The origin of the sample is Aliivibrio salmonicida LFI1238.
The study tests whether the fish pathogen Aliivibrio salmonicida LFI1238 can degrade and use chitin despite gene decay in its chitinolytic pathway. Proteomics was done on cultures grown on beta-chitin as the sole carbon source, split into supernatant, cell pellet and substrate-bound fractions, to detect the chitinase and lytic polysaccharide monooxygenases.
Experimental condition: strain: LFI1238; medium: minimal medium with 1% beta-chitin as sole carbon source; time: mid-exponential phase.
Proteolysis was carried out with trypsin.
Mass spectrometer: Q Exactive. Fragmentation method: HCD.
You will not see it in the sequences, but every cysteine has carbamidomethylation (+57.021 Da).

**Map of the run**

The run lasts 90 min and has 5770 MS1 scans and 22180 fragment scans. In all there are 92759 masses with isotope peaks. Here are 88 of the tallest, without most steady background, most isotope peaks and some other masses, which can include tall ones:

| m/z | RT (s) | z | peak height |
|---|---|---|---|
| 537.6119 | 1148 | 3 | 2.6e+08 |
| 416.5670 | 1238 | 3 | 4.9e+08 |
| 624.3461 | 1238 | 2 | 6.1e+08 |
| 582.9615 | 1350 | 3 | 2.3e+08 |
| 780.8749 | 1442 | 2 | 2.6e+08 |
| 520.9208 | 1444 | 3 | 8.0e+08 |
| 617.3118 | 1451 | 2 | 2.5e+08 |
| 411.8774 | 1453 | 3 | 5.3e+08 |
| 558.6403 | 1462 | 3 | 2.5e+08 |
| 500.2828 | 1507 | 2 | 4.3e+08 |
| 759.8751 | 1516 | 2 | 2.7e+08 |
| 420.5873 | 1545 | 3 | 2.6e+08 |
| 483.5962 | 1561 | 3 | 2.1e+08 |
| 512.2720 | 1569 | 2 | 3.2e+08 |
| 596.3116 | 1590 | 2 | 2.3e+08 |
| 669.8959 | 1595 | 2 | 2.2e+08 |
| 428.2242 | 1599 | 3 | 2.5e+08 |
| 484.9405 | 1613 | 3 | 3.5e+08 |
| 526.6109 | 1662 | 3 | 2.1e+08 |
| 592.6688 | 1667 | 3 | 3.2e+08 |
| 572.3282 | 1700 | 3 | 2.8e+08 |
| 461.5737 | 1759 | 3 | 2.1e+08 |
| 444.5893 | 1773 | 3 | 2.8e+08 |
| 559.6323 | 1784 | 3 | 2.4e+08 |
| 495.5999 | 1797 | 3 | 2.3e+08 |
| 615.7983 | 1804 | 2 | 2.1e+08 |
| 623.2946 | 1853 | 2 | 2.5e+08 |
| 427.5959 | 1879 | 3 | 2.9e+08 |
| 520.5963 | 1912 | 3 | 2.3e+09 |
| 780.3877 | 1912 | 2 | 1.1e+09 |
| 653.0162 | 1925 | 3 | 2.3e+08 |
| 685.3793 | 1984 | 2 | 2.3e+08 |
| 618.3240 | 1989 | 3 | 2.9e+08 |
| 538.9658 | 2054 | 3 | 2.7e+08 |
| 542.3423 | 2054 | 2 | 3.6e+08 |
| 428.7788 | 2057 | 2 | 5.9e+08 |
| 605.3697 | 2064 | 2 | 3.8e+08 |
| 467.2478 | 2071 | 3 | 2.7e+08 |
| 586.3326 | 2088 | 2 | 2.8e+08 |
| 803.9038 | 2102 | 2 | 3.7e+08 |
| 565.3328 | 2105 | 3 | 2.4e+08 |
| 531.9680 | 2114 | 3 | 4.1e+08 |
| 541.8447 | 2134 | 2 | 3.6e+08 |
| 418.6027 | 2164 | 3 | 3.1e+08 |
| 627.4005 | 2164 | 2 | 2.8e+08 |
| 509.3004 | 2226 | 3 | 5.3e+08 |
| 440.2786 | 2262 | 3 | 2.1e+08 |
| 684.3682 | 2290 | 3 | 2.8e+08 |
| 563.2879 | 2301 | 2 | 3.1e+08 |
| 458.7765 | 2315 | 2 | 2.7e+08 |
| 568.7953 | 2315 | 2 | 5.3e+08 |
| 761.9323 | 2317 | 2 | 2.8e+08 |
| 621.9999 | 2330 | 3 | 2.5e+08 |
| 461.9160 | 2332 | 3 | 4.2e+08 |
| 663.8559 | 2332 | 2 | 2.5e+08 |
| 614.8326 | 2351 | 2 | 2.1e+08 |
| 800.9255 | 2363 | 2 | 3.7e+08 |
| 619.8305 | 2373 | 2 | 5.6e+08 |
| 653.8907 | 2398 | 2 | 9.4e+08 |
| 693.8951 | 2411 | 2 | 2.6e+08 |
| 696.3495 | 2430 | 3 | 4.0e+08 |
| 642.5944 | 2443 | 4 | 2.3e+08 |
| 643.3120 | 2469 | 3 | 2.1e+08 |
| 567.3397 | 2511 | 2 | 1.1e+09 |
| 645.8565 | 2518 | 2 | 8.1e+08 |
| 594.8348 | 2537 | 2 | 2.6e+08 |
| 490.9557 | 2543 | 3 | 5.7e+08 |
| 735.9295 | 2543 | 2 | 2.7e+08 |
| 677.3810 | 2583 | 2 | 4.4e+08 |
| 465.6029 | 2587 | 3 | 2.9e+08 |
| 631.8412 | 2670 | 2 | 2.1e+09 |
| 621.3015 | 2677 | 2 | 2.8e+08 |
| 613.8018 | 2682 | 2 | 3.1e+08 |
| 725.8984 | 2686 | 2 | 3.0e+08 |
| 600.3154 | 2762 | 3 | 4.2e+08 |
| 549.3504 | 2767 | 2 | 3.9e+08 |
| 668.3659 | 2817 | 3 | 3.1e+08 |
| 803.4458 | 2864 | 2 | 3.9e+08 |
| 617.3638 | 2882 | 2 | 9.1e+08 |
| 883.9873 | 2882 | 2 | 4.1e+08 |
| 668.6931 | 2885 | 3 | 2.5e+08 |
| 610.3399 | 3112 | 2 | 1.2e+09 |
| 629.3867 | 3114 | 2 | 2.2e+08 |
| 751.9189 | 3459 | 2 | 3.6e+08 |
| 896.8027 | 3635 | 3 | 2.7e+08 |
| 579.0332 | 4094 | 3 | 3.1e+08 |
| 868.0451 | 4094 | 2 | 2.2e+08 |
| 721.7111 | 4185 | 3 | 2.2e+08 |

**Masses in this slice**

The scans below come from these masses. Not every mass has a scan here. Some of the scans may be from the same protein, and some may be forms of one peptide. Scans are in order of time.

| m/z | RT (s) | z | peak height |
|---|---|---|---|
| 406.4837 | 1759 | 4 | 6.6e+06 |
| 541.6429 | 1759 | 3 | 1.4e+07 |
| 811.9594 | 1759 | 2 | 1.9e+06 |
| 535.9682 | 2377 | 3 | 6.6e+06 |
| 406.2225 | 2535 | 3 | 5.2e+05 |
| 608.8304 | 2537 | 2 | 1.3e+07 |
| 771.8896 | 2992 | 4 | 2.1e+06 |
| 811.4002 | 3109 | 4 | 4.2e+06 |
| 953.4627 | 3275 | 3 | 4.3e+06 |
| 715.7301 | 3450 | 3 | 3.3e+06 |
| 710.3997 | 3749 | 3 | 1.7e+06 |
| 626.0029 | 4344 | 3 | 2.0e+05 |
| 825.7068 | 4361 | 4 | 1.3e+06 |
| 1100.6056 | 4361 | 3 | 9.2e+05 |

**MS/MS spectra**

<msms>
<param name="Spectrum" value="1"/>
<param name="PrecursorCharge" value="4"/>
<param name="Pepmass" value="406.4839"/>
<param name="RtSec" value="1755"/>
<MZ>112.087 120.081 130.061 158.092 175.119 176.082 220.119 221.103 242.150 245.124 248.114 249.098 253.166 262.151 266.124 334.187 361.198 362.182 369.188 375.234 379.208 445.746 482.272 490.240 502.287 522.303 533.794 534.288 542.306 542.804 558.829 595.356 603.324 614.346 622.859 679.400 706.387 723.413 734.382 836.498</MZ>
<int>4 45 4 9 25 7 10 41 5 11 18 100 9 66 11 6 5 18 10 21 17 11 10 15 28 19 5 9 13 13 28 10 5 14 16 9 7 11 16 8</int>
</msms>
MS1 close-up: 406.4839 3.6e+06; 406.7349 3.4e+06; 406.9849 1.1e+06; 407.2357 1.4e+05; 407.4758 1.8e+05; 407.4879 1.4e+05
Best candidate: QHIQLIRPDFLSR
Est. probability: 99%
From: Ribonuclease E (rne, B6EIZ2)
Matched peaks: 112.087 Imm-R-NH3, 120.081 Imm-F, 158.092 y(1)-NH3, 175.119 y(1), 242.150 int(IQ), 245.124 y(2)-NH3, 248.114 b(2)-H2O, 249.098 b(2)-NH3, 262.151 y(2), 266.124 b(2), 361.198 b(3)-H2O, 362.182 b(3)-NH3, 369.188 int(RPD), 375.234 y(3), 379.208 b(3), 445.746 y(7)++, 482.272 int(IRPD), 490.240 b(4)-NH3, 502.287 y(8)++, 522.303 y(4), 542.306 b(9)-H2O++, 542.804 b(9)-NH3++, 558.829 y(9)++, 603.324 b(5)-NH3, 614.346 y(10)-NH3++, 622.859 y(10)++, 679.400 y(11)++, 734.382 y(6)

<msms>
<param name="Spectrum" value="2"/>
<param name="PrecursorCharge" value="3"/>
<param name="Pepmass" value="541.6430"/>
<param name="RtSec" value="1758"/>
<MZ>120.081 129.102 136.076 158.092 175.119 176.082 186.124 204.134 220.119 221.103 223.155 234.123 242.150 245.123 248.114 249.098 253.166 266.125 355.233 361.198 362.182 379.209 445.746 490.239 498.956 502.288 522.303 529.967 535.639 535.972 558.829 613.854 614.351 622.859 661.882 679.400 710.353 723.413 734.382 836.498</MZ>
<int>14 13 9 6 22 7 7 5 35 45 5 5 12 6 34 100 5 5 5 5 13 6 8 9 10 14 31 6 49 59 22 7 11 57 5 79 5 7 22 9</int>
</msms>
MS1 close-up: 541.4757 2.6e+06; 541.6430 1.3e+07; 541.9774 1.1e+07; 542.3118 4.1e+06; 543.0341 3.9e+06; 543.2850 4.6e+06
The same neutral mass as scan 1, at another charge and at about the same time. Recurring here: scan 1's y(1), y(4), y(6), y(7)++, y(8)++, y(9)++, y(10)++ and y(11)++.
Best candidate: QHIQLIRPDFLSR
Est. probability: 99%
From: Ribonuclease E (rne, B6EIZ2)
Matched peaks: 120.081 Imm-F, 158.092 y(1)-NH3, 175.119 y(1), 242.150 int(IQ), 245.123 y(2)-NH3, 248.114 b(2)-H2O, 249.098 b(2)-NH3, 266.125 b(2), 355.233 int(IQL), 361.198 b(3)-H2O, 362.182 b(3)-NH3, 379.209 b(3), 445.746 y(7)++, 490.239 b(4)-NH3, 498.956 y(12)+++, 502.288 y(8)++, 522.303 y(4), 535.639 parent-H2O+++, 535.972 parent-NH3+++, 558.829 y(9)++, 613.854 y(10)-H2O++, 614.351 y(10)-NH3++, 622.859 y(10)++, 679.400 y(11)++, 734.382 y(6)

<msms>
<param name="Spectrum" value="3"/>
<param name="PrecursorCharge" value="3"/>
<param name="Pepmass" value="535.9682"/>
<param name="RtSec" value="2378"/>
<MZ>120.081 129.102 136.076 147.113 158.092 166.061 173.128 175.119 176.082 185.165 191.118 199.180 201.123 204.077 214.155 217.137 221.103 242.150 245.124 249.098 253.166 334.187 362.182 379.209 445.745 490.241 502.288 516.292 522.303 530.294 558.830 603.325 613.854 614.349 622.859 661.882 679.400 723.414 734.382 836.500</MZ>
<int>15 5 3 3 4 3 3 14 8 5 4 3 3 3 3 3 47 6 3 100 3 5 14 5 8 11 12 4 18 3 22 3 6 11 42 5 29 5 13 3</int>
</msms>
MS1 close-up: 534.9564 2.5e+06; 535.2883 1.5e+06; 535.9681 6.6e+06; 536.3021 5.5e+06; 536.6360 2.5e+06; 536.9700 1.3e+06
Against scan 1, the neutral mass is about 17.02 Da lighter. Recurring here: scan 1's y(1), y(4), y(6), y(7)++, y(8)++, y(9)++, y(10)++ and y(11)++. Moved by the same mass: scan 1's b(2) to 249.098, b(3) to 362.182.
Best candidate: [Gln->pyro-Glu]-QHIQLIRPDFLSR
Est. probability: 99%
From: Ribonuclease E (rne, B6EIZ2)
Matched peaks: 120.081 Imm-F, 158.092 y(1)-NH3, 173.128 int(LS-CO), 175.119 y(1), 201.123 int(LS), 214.155 int(IQ-CO), 221.103 a(2), 242.150 int(IQ), 245.124 y(2)-NH3, 249.098 b(2), 334.187 a(3), 362.182 b(3), 379.209 int(HIQ), 445.745 y(7)++, 490.241 b(4), 502.288 y(8)++, 522.303 y(4), 530.294 parent-NH3+++, 558.830 y(9)++, 603.325 b(5), 613.854 y(10)-H2O++, 614.349 y(10)-NH3++, 622.859 y(10)++, 679.400 y(11)++, 734.382 y(6)

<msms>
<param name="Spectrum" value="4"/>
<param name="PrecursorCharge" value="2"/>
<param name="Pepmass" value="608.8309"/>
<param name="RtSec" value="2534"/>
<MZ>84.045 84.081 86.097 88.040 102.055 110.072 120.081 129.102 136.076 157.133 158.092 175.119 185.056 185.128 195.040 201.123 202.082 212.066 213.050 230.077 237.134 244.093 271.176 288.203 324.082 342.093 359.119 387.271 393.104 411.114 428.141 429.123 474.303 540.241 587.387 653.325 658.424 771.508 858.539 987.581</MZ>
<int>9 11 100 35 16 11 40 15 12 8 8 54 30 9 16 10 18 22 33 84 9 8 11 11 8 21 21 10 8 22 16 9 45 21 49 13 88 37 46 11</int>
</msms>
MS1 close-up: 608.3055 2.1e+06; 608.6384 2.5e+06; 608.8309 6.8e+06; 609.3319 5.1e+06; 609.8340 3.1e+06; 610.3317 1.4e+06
Best candidate: DNESLALSVLR
Est. probability: 99%
From: Ribonuclease E (rne, B6EIZ2)
Matched peaks: 84.045 Imm-E-H2O, 86.097 Imm-L/I, 88.040 a(1), 102.055 Imm-E, 157.133 int(LA-CO), 158.092 y(1)-NH3, 175.119 y(1), 185.128 int(LA), 201.123 int(SL), 202.082 a(2), 212.066 b(2)-H2O, 213.050 b(2)-NH3, 230.077 b(2), 244.093 int(NE), 271.176 y(2)-NH3, 288.203 y(2), 342.093 b(3)-NH3, 359.119 b(3), 387.271 y(3), 428.141 b(4)-H2O, 429.123 b(4)-NH3, 474.303 y(4), 587.387 y(5), 658.424 y(6), 771.508 y(7), 858.539 y(8), 987.581 y(9)

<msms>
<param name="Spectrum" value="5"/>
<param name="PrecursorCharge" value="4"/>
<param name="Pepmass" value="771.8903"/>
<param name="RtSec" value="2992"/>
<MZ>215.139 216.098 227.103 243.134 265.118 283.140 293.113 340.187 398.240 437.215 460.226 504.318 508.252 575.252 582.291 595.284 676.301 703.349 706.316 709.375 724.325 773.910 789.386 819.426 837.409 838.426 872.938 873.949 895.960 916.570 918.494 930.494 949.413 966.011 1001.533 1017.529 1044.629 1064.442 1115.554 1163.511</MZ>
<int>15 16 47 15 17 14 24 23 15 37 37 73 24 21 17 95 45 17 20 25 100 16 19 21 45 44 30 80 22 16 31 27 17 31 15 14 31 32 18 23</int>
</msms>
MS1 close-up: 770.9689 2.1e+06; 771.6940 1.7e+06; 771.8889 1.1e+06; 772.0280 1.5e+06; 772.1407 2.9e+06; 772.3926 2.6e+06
Best candidate: VKLYEGEVPLFSHYQIESQIESAFDR
Est. probability: 90%
From: Ribonuclease E (rne, B6EIZ2)
Matched peaks: 215.139 int(IE-CO), 216.098 int(SQ), 243.134 int(IE), 265.118 int(YE-CO), 293.113 int(YE), 437.215 y(3), 504.318 b(4), 508.252 y(4), 595.284 y(5), 706.316 y(6)-H2O, 724.325 y(6), 819.426 b(7), 837.409 y(7), 895.960 b(15)++, 918.494 b(8), 1115.554 b(19)-H2O++

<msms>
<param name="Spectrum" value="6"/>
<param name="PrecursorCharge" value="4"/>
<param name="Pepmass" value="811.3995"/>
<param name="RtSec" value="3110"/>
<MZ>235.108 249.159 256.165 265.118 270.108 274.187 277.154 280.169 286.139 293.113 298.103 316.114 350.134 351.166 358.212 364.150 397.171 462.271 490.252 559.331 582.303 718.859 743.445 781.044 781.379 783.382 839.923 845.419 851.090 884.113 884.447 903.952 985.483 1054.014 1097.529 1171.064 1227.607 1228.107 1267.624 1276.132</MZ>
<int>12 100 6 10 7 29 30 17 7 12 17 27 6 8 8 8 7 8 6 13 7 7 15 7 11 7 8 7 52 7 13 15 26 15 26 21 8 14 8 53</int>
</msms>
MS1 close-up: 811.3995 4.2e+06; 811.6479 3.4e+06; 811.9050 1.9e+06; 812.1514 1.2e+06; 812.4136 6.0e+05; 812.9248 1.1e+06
Best candidate: LYEGEVPLFSHYQIESQIESAFDREVR picked at isotope +1
Est. probability: 99%
From: Ribonuclease E (rne, B6EIZ2)
Matched peaks: 235.108 int(FS), 249.159 a(2), 265.118 int(YE-CO), 274.187 y(2), 277.154 b(2), 280.169 y(4)++, 286.139 int(GEV), 293.113 int(YE), 298.103 int(EGE-H2O), 316.114 int(EGE), 350.134 int(YEG), 358.212 int(PLF), 490.252 y(8)++, 559.331 y(4), 582.303 int(PLFSH), 718.859 y(12)++, 781.044 y(19)+++, 781.379 y(19)+++ isotope, 783.382 y(13)++, 839.923 y(14)++, 851.090 y(21)+++, 884.113 y(22)+++, 884.447 y(22)+++ isotope, 903.952 y(15)++, 985.483 y(16)++, 1054.014 y(17)++, 1097.529 y(18)++, 1171.064 y(19)++, 1227.607 y(20)++, 1228.107 y(20)++ isotope, 1267.624 y(21)-NH3++, 1276.132 y(21)++

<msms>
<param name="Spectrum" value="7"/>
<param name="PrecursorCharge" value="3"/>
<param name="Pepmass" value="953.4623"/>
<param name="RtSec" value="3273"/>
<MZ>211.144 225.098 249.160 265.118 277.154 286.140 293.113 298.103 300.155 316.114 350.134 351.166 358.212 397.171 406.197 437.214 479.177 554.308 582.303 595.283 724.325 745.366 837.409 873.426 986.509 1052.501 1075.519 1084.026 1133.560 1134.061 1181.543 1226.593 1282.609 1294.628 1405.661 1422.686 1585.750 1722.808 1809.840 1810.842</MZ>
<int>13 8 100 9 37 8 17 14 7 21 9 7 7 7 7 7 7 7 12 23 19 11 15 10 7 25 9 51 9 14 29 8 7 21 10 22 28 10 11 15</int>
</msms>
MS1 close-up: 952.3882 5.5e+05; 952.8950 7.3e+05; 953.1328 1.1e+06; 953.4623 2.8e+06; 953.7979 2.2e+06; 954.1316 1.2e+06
Best candidate: LYEGEVPLFSHYQIESQIESAFDR picked at isotope +1
Est. probability: 99%
From: Ribonuclease E (rne, B6EIZ2)
Matched peaks: 211.144 int(PL), 225.098 int(SH), 249.160 a(2), 265.118 int(YE-CO), 277.154 b(2), 286.140 int(GEV), 293.113 int(YE), 298.103 int(EGE-H2O), 316.114 int(EGE), 350.134 int(YEG), 358.212 int(PLF), 406.197 b(3), 437.214 y(3), 479.177 int(YEGE), 582.303 int(PLFSH), 595.283 y(5), 724.325 y(6), 745.366 int(PLFSHY), 837.409 y(7), 1052.501 y(9), 1075.519 y(18)-NH3++, 1084.026 y(18)++, 1133.560 y(19)++, 1134.061 y(19)++ isotope, 1181.543 y(10), 1226.593 y(21)++, 1282.609 y(22)-NH3++, 1294.628 y(11), 1405.661 y(12)-NH3, 1422.686 y(12), 1585.750 y(13), 1722.808 y(14), 1809.840 y(15), 1810.842 y(15) isotope

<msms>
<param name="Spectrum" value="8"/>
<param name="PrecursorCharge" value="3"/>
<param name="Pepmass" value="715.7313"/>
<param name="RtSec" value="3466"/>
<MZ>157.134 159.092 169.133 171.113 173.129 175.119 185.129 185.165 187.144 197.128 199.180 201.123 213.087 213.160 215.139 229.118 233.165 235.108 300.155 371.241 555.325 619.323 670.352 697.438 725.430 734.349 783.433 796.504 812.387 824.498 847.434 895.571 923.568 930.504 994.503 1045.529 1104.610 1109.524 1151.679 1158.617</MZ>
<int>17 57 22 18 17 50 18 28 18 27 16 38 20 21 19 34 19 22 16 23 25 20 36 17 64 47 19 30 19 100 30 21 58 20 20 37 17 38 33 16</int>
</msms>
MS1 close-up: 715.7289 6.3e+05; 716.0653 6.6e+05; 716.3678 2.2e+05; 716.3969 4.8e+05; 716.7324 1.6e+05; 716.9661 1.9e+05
Best candidate: LRDLGGLVVIDFIDM[Oxidation]TPVR
Est. probability: 99%
From: Ribonuclease E (rne, B6EIZ2)
Matched peaks: 169.133 int(PV-CO), 171.113 int(LG), 175.119 y(1), 185.165 int(LV-CO), 197.128 int(PV), 201.123 int(DL-CO), 213.160 int(LV), 229.118 int(DL), 371.241 y(3), 555.325 b(5), 619.323 y(5), 670.352 y(6)-CH4SO, 697.438 a(7), 725.430 b(7), 734.349 y(6), 783.433 y(7)-CH4SO, 796.504 a(8), 824.498 b(8), 847.434 y(7), 895.571 a(9), 923.568 b(9), 930.504 y(8)-CH4SO, 994.503 y(8), 1045.529 y(9)-CH4SO, 1109.524 y(9), 1151.679 b(11), 1158.617 y(10)-CH4SO

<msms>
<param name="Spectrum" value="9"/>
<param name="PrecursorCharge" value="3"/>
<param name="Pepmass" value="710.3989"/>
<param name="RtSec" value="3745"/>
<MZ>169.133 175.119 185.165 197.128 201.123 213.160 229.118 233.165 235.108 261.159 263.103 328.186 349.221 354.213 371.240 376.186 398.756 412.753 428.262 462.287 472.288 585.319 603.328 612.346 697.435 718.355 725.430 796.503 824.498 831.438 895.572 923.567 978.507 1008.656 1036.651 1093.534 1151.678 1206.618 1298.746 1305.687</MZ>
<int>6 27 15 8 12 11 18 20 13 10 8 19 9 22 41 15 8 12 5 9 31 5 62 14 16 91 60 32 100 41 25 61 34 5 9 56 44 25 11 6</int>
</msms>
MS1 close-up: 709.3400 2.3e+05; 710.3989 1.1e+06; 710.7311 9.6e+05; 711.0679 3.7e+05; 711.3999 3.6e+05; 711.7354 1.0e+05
Against scan 8, this peptide measures about 16.00 Da lighter. Recurring here: that scan's b(7), b(8), b(9), b(11), y(1) and y(3). Shifted by that mass: that scan's y(5) to 603.328, y(6) to 718.355, y(7) to 831.438, y(8) to 978.507, y(9) to 1093.534.
Best candidate: LRDLGGLVVIDFIDMTPVR
Est. probability: 99%
From: Ribonuclease E (rne, B6EIZ2)
Matched peaks: 169.133 int(PV-CO), 175.119 y(1), 185.165 int(LV-CO), 197.128 int(PV), 201.123 int(DL-CO), 213.160 int(LV), 229.118 int(DL), 233.165 int(FI-CO), 235.108 int(DF-CO), 261.159 int(FI), 263.103 int(DF), 328.186 int(VID), 354.213 y(3)-NH3, 371.240 y(3), 376.186 int(IDF), 412.753 b(8)++, 462.287 b(9)++, 472.288 y(4), 585.319 y(5)-H2O, 603.328 y(5), 612.346 b(6), 697.435 a(7), 718.355 y(6), 725.430 b(7), 796.503 a(8), 824.498 b(8), 831.438 y(7), 895.572 a(9), 923.567 b(9), 978.507 y(8), 1008.656 a(10), 1036.651 b(10), 1093.534 y(9), 1151.678 b(11), 1206.618 y(10), 1298.746 b(12), 1305.687 y(11)

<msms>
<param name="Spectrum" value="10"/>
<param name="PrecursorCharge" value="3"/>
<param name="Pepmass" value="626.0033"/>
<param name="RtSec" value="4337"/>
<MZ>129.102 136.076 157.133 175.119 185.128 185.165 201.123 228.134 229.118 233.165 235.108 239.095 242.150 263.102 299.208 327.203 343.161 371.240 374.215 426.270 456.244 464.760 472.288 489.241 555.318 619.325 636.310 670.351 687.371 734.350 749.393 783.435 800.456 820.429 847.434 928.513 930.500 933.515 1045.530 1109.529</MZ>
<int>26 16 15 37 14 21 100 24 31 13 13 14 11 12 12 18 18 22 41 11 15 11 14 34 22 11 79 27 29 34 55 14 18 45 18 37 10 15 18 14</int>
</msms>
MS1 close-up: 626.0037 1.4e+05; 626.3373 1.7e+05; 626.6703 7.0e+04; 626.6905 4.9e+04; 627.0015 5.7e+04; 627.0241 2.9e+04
Relative to scan 8, this peptide measures about 269.18 Da lighter. Recurring here: scan 8's y(1), y(3), y(5), y(6), y(7) and y(9). Moved by the same mass: that scan's b(7) to 456.244 (b(5) here), b(8) to 555.318 (b(6) here).
Best candidate: DLGGLVVIDFIDM[Oxidation]TPVR
Est. probability: 99%
From: Ribonuclease E (rne, B6EIZ2)
Matched peaks: 175.119 y(1), 201.123 a(2), 228.134 y(4)-NH3++, 229.118 b(2), 327.203 int(GGLV), 343.161 b(4), 371.240 y(3), 456.244 b(5), 472.288 y(4), 489.241 y(8)-NH3++, 555.318 b(6), 619.325 y(5), 670.351 y(6)-CH4SO, 734.350 y(6), 783.435 y(7)-CH4SO, 847.434 y(7), 930.500 y(8)-CH4SO, 1045.530 y(9)-CH4SO, 1109.529 y(9)

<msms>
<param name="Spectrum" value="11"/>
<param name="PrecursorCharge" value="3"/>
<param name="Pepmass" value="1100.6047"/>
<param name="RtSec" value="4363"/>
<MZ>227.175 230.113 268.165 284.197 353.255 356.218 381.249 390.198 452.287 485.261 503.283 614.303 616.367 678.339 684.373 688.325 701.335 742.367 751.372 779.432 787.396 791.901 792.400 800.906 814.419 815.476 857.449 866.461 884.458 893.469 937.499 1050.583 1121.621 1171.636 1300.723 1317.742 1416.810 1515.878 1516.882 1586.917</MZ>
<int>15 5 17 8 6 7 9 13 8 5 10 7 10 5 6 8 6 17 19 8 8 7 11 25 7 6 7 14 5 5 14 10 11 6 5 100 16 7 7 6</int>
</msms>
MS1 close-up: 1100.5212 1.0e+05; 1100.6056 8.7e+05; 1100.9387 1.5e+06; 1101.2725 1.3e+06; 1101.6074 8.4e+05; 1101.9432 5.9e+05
Best candidate: LIEEESLKDNTTQVLAVVPVAIASYLLNEK
Est. probability: 99%
From: Ribonuclease E (rne, B6EIZ2)
Matched peaks: 227.175 b(2), 230.113 int(TQ), 268.165 int(PVA), 284.197 int(VLA), 356.218 b(3), 381.249 int(PVAI), 390.198 y(3), 452.287 int(PVAIA), 485.261 b(4), 503.283 y(4), 614.303 b(5), 616.367 y(5), 678.339 b(12)-H2O++, 701.335 b(6), 742.367 b(13)-H2O++, 751.372 b(13)++, 779.432 y(6), 791.901 b(14)-H2O++, 792.400 b(14)-NH3++, 800.906 b(14)++, 814.419 b(7), 857.449 b(15)++, 866.461 y(7), 884.458 b(16)-NH3++, 937.499 y(8), 1050.583 y(9), 1121.621 y(10), 1300.723 y(12)-NH3, 1317.742 y(12), 1416.810 y(13), 1515.878 y(14), 1516.882 y(14) isotope, 1586.917 y(15)

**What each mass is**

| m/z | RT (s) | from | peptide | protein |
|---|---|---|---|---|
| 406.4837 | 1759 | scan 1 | QHIQLIRPDFLSR | rne |
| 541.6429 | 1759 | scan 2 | QHIQLIRPDFLSR | rne |
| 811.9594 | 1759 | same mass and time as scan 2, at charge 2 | QHIQLIRPDFLSR | rne |
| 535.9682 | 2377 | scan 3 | [Gln->pyro-Glu]-QHIQLIRPDFLSR | rne |
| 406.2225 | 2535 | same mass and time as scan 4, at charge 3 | DNESLALSVLR | rne |
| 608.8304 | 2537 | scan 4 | DNESLALSVLR | rne |
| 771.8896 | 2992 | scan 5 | VKLYEGEVPLFSHYQIESQIESAFDR | rne |
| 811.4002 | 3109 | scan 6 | LYEGEVPLFSHYQIESQIESAFDREVR picked at isotope +1 | rne |
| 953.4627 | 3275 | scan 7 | LYEGEVPLFSHYQIESQIESAFDR picked at isotope +1 | rne |
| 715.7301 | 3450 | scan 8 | LRDLGGLVVIDFIDM[Oxidation]TPVR | rne |
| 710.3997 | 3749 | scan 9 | LRDLGGLVVIDFIDMTPVR | rne |
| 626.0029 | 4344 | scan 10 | DLGGLVVIDFIDM[Oxidation]TPVR | rne |
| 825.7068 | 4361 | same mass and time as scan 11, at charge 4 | LIEEESLKDNTTQVLAVVPVAIASYLLNEK | rne |
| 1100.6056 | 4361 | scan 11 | LIEEESLKDNTTQVLAVVPVAIASYLLNEK | rne |

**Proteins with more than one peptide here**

- Scans 1, 2, 3, 4, 5, 6, 7, 8, 9, 10 and 11: 8 peptides of Ribonuclease E (rne, B6EIZ2). These scans cover residues 242-283, 335-353 and 414-454 of its 1015 residues.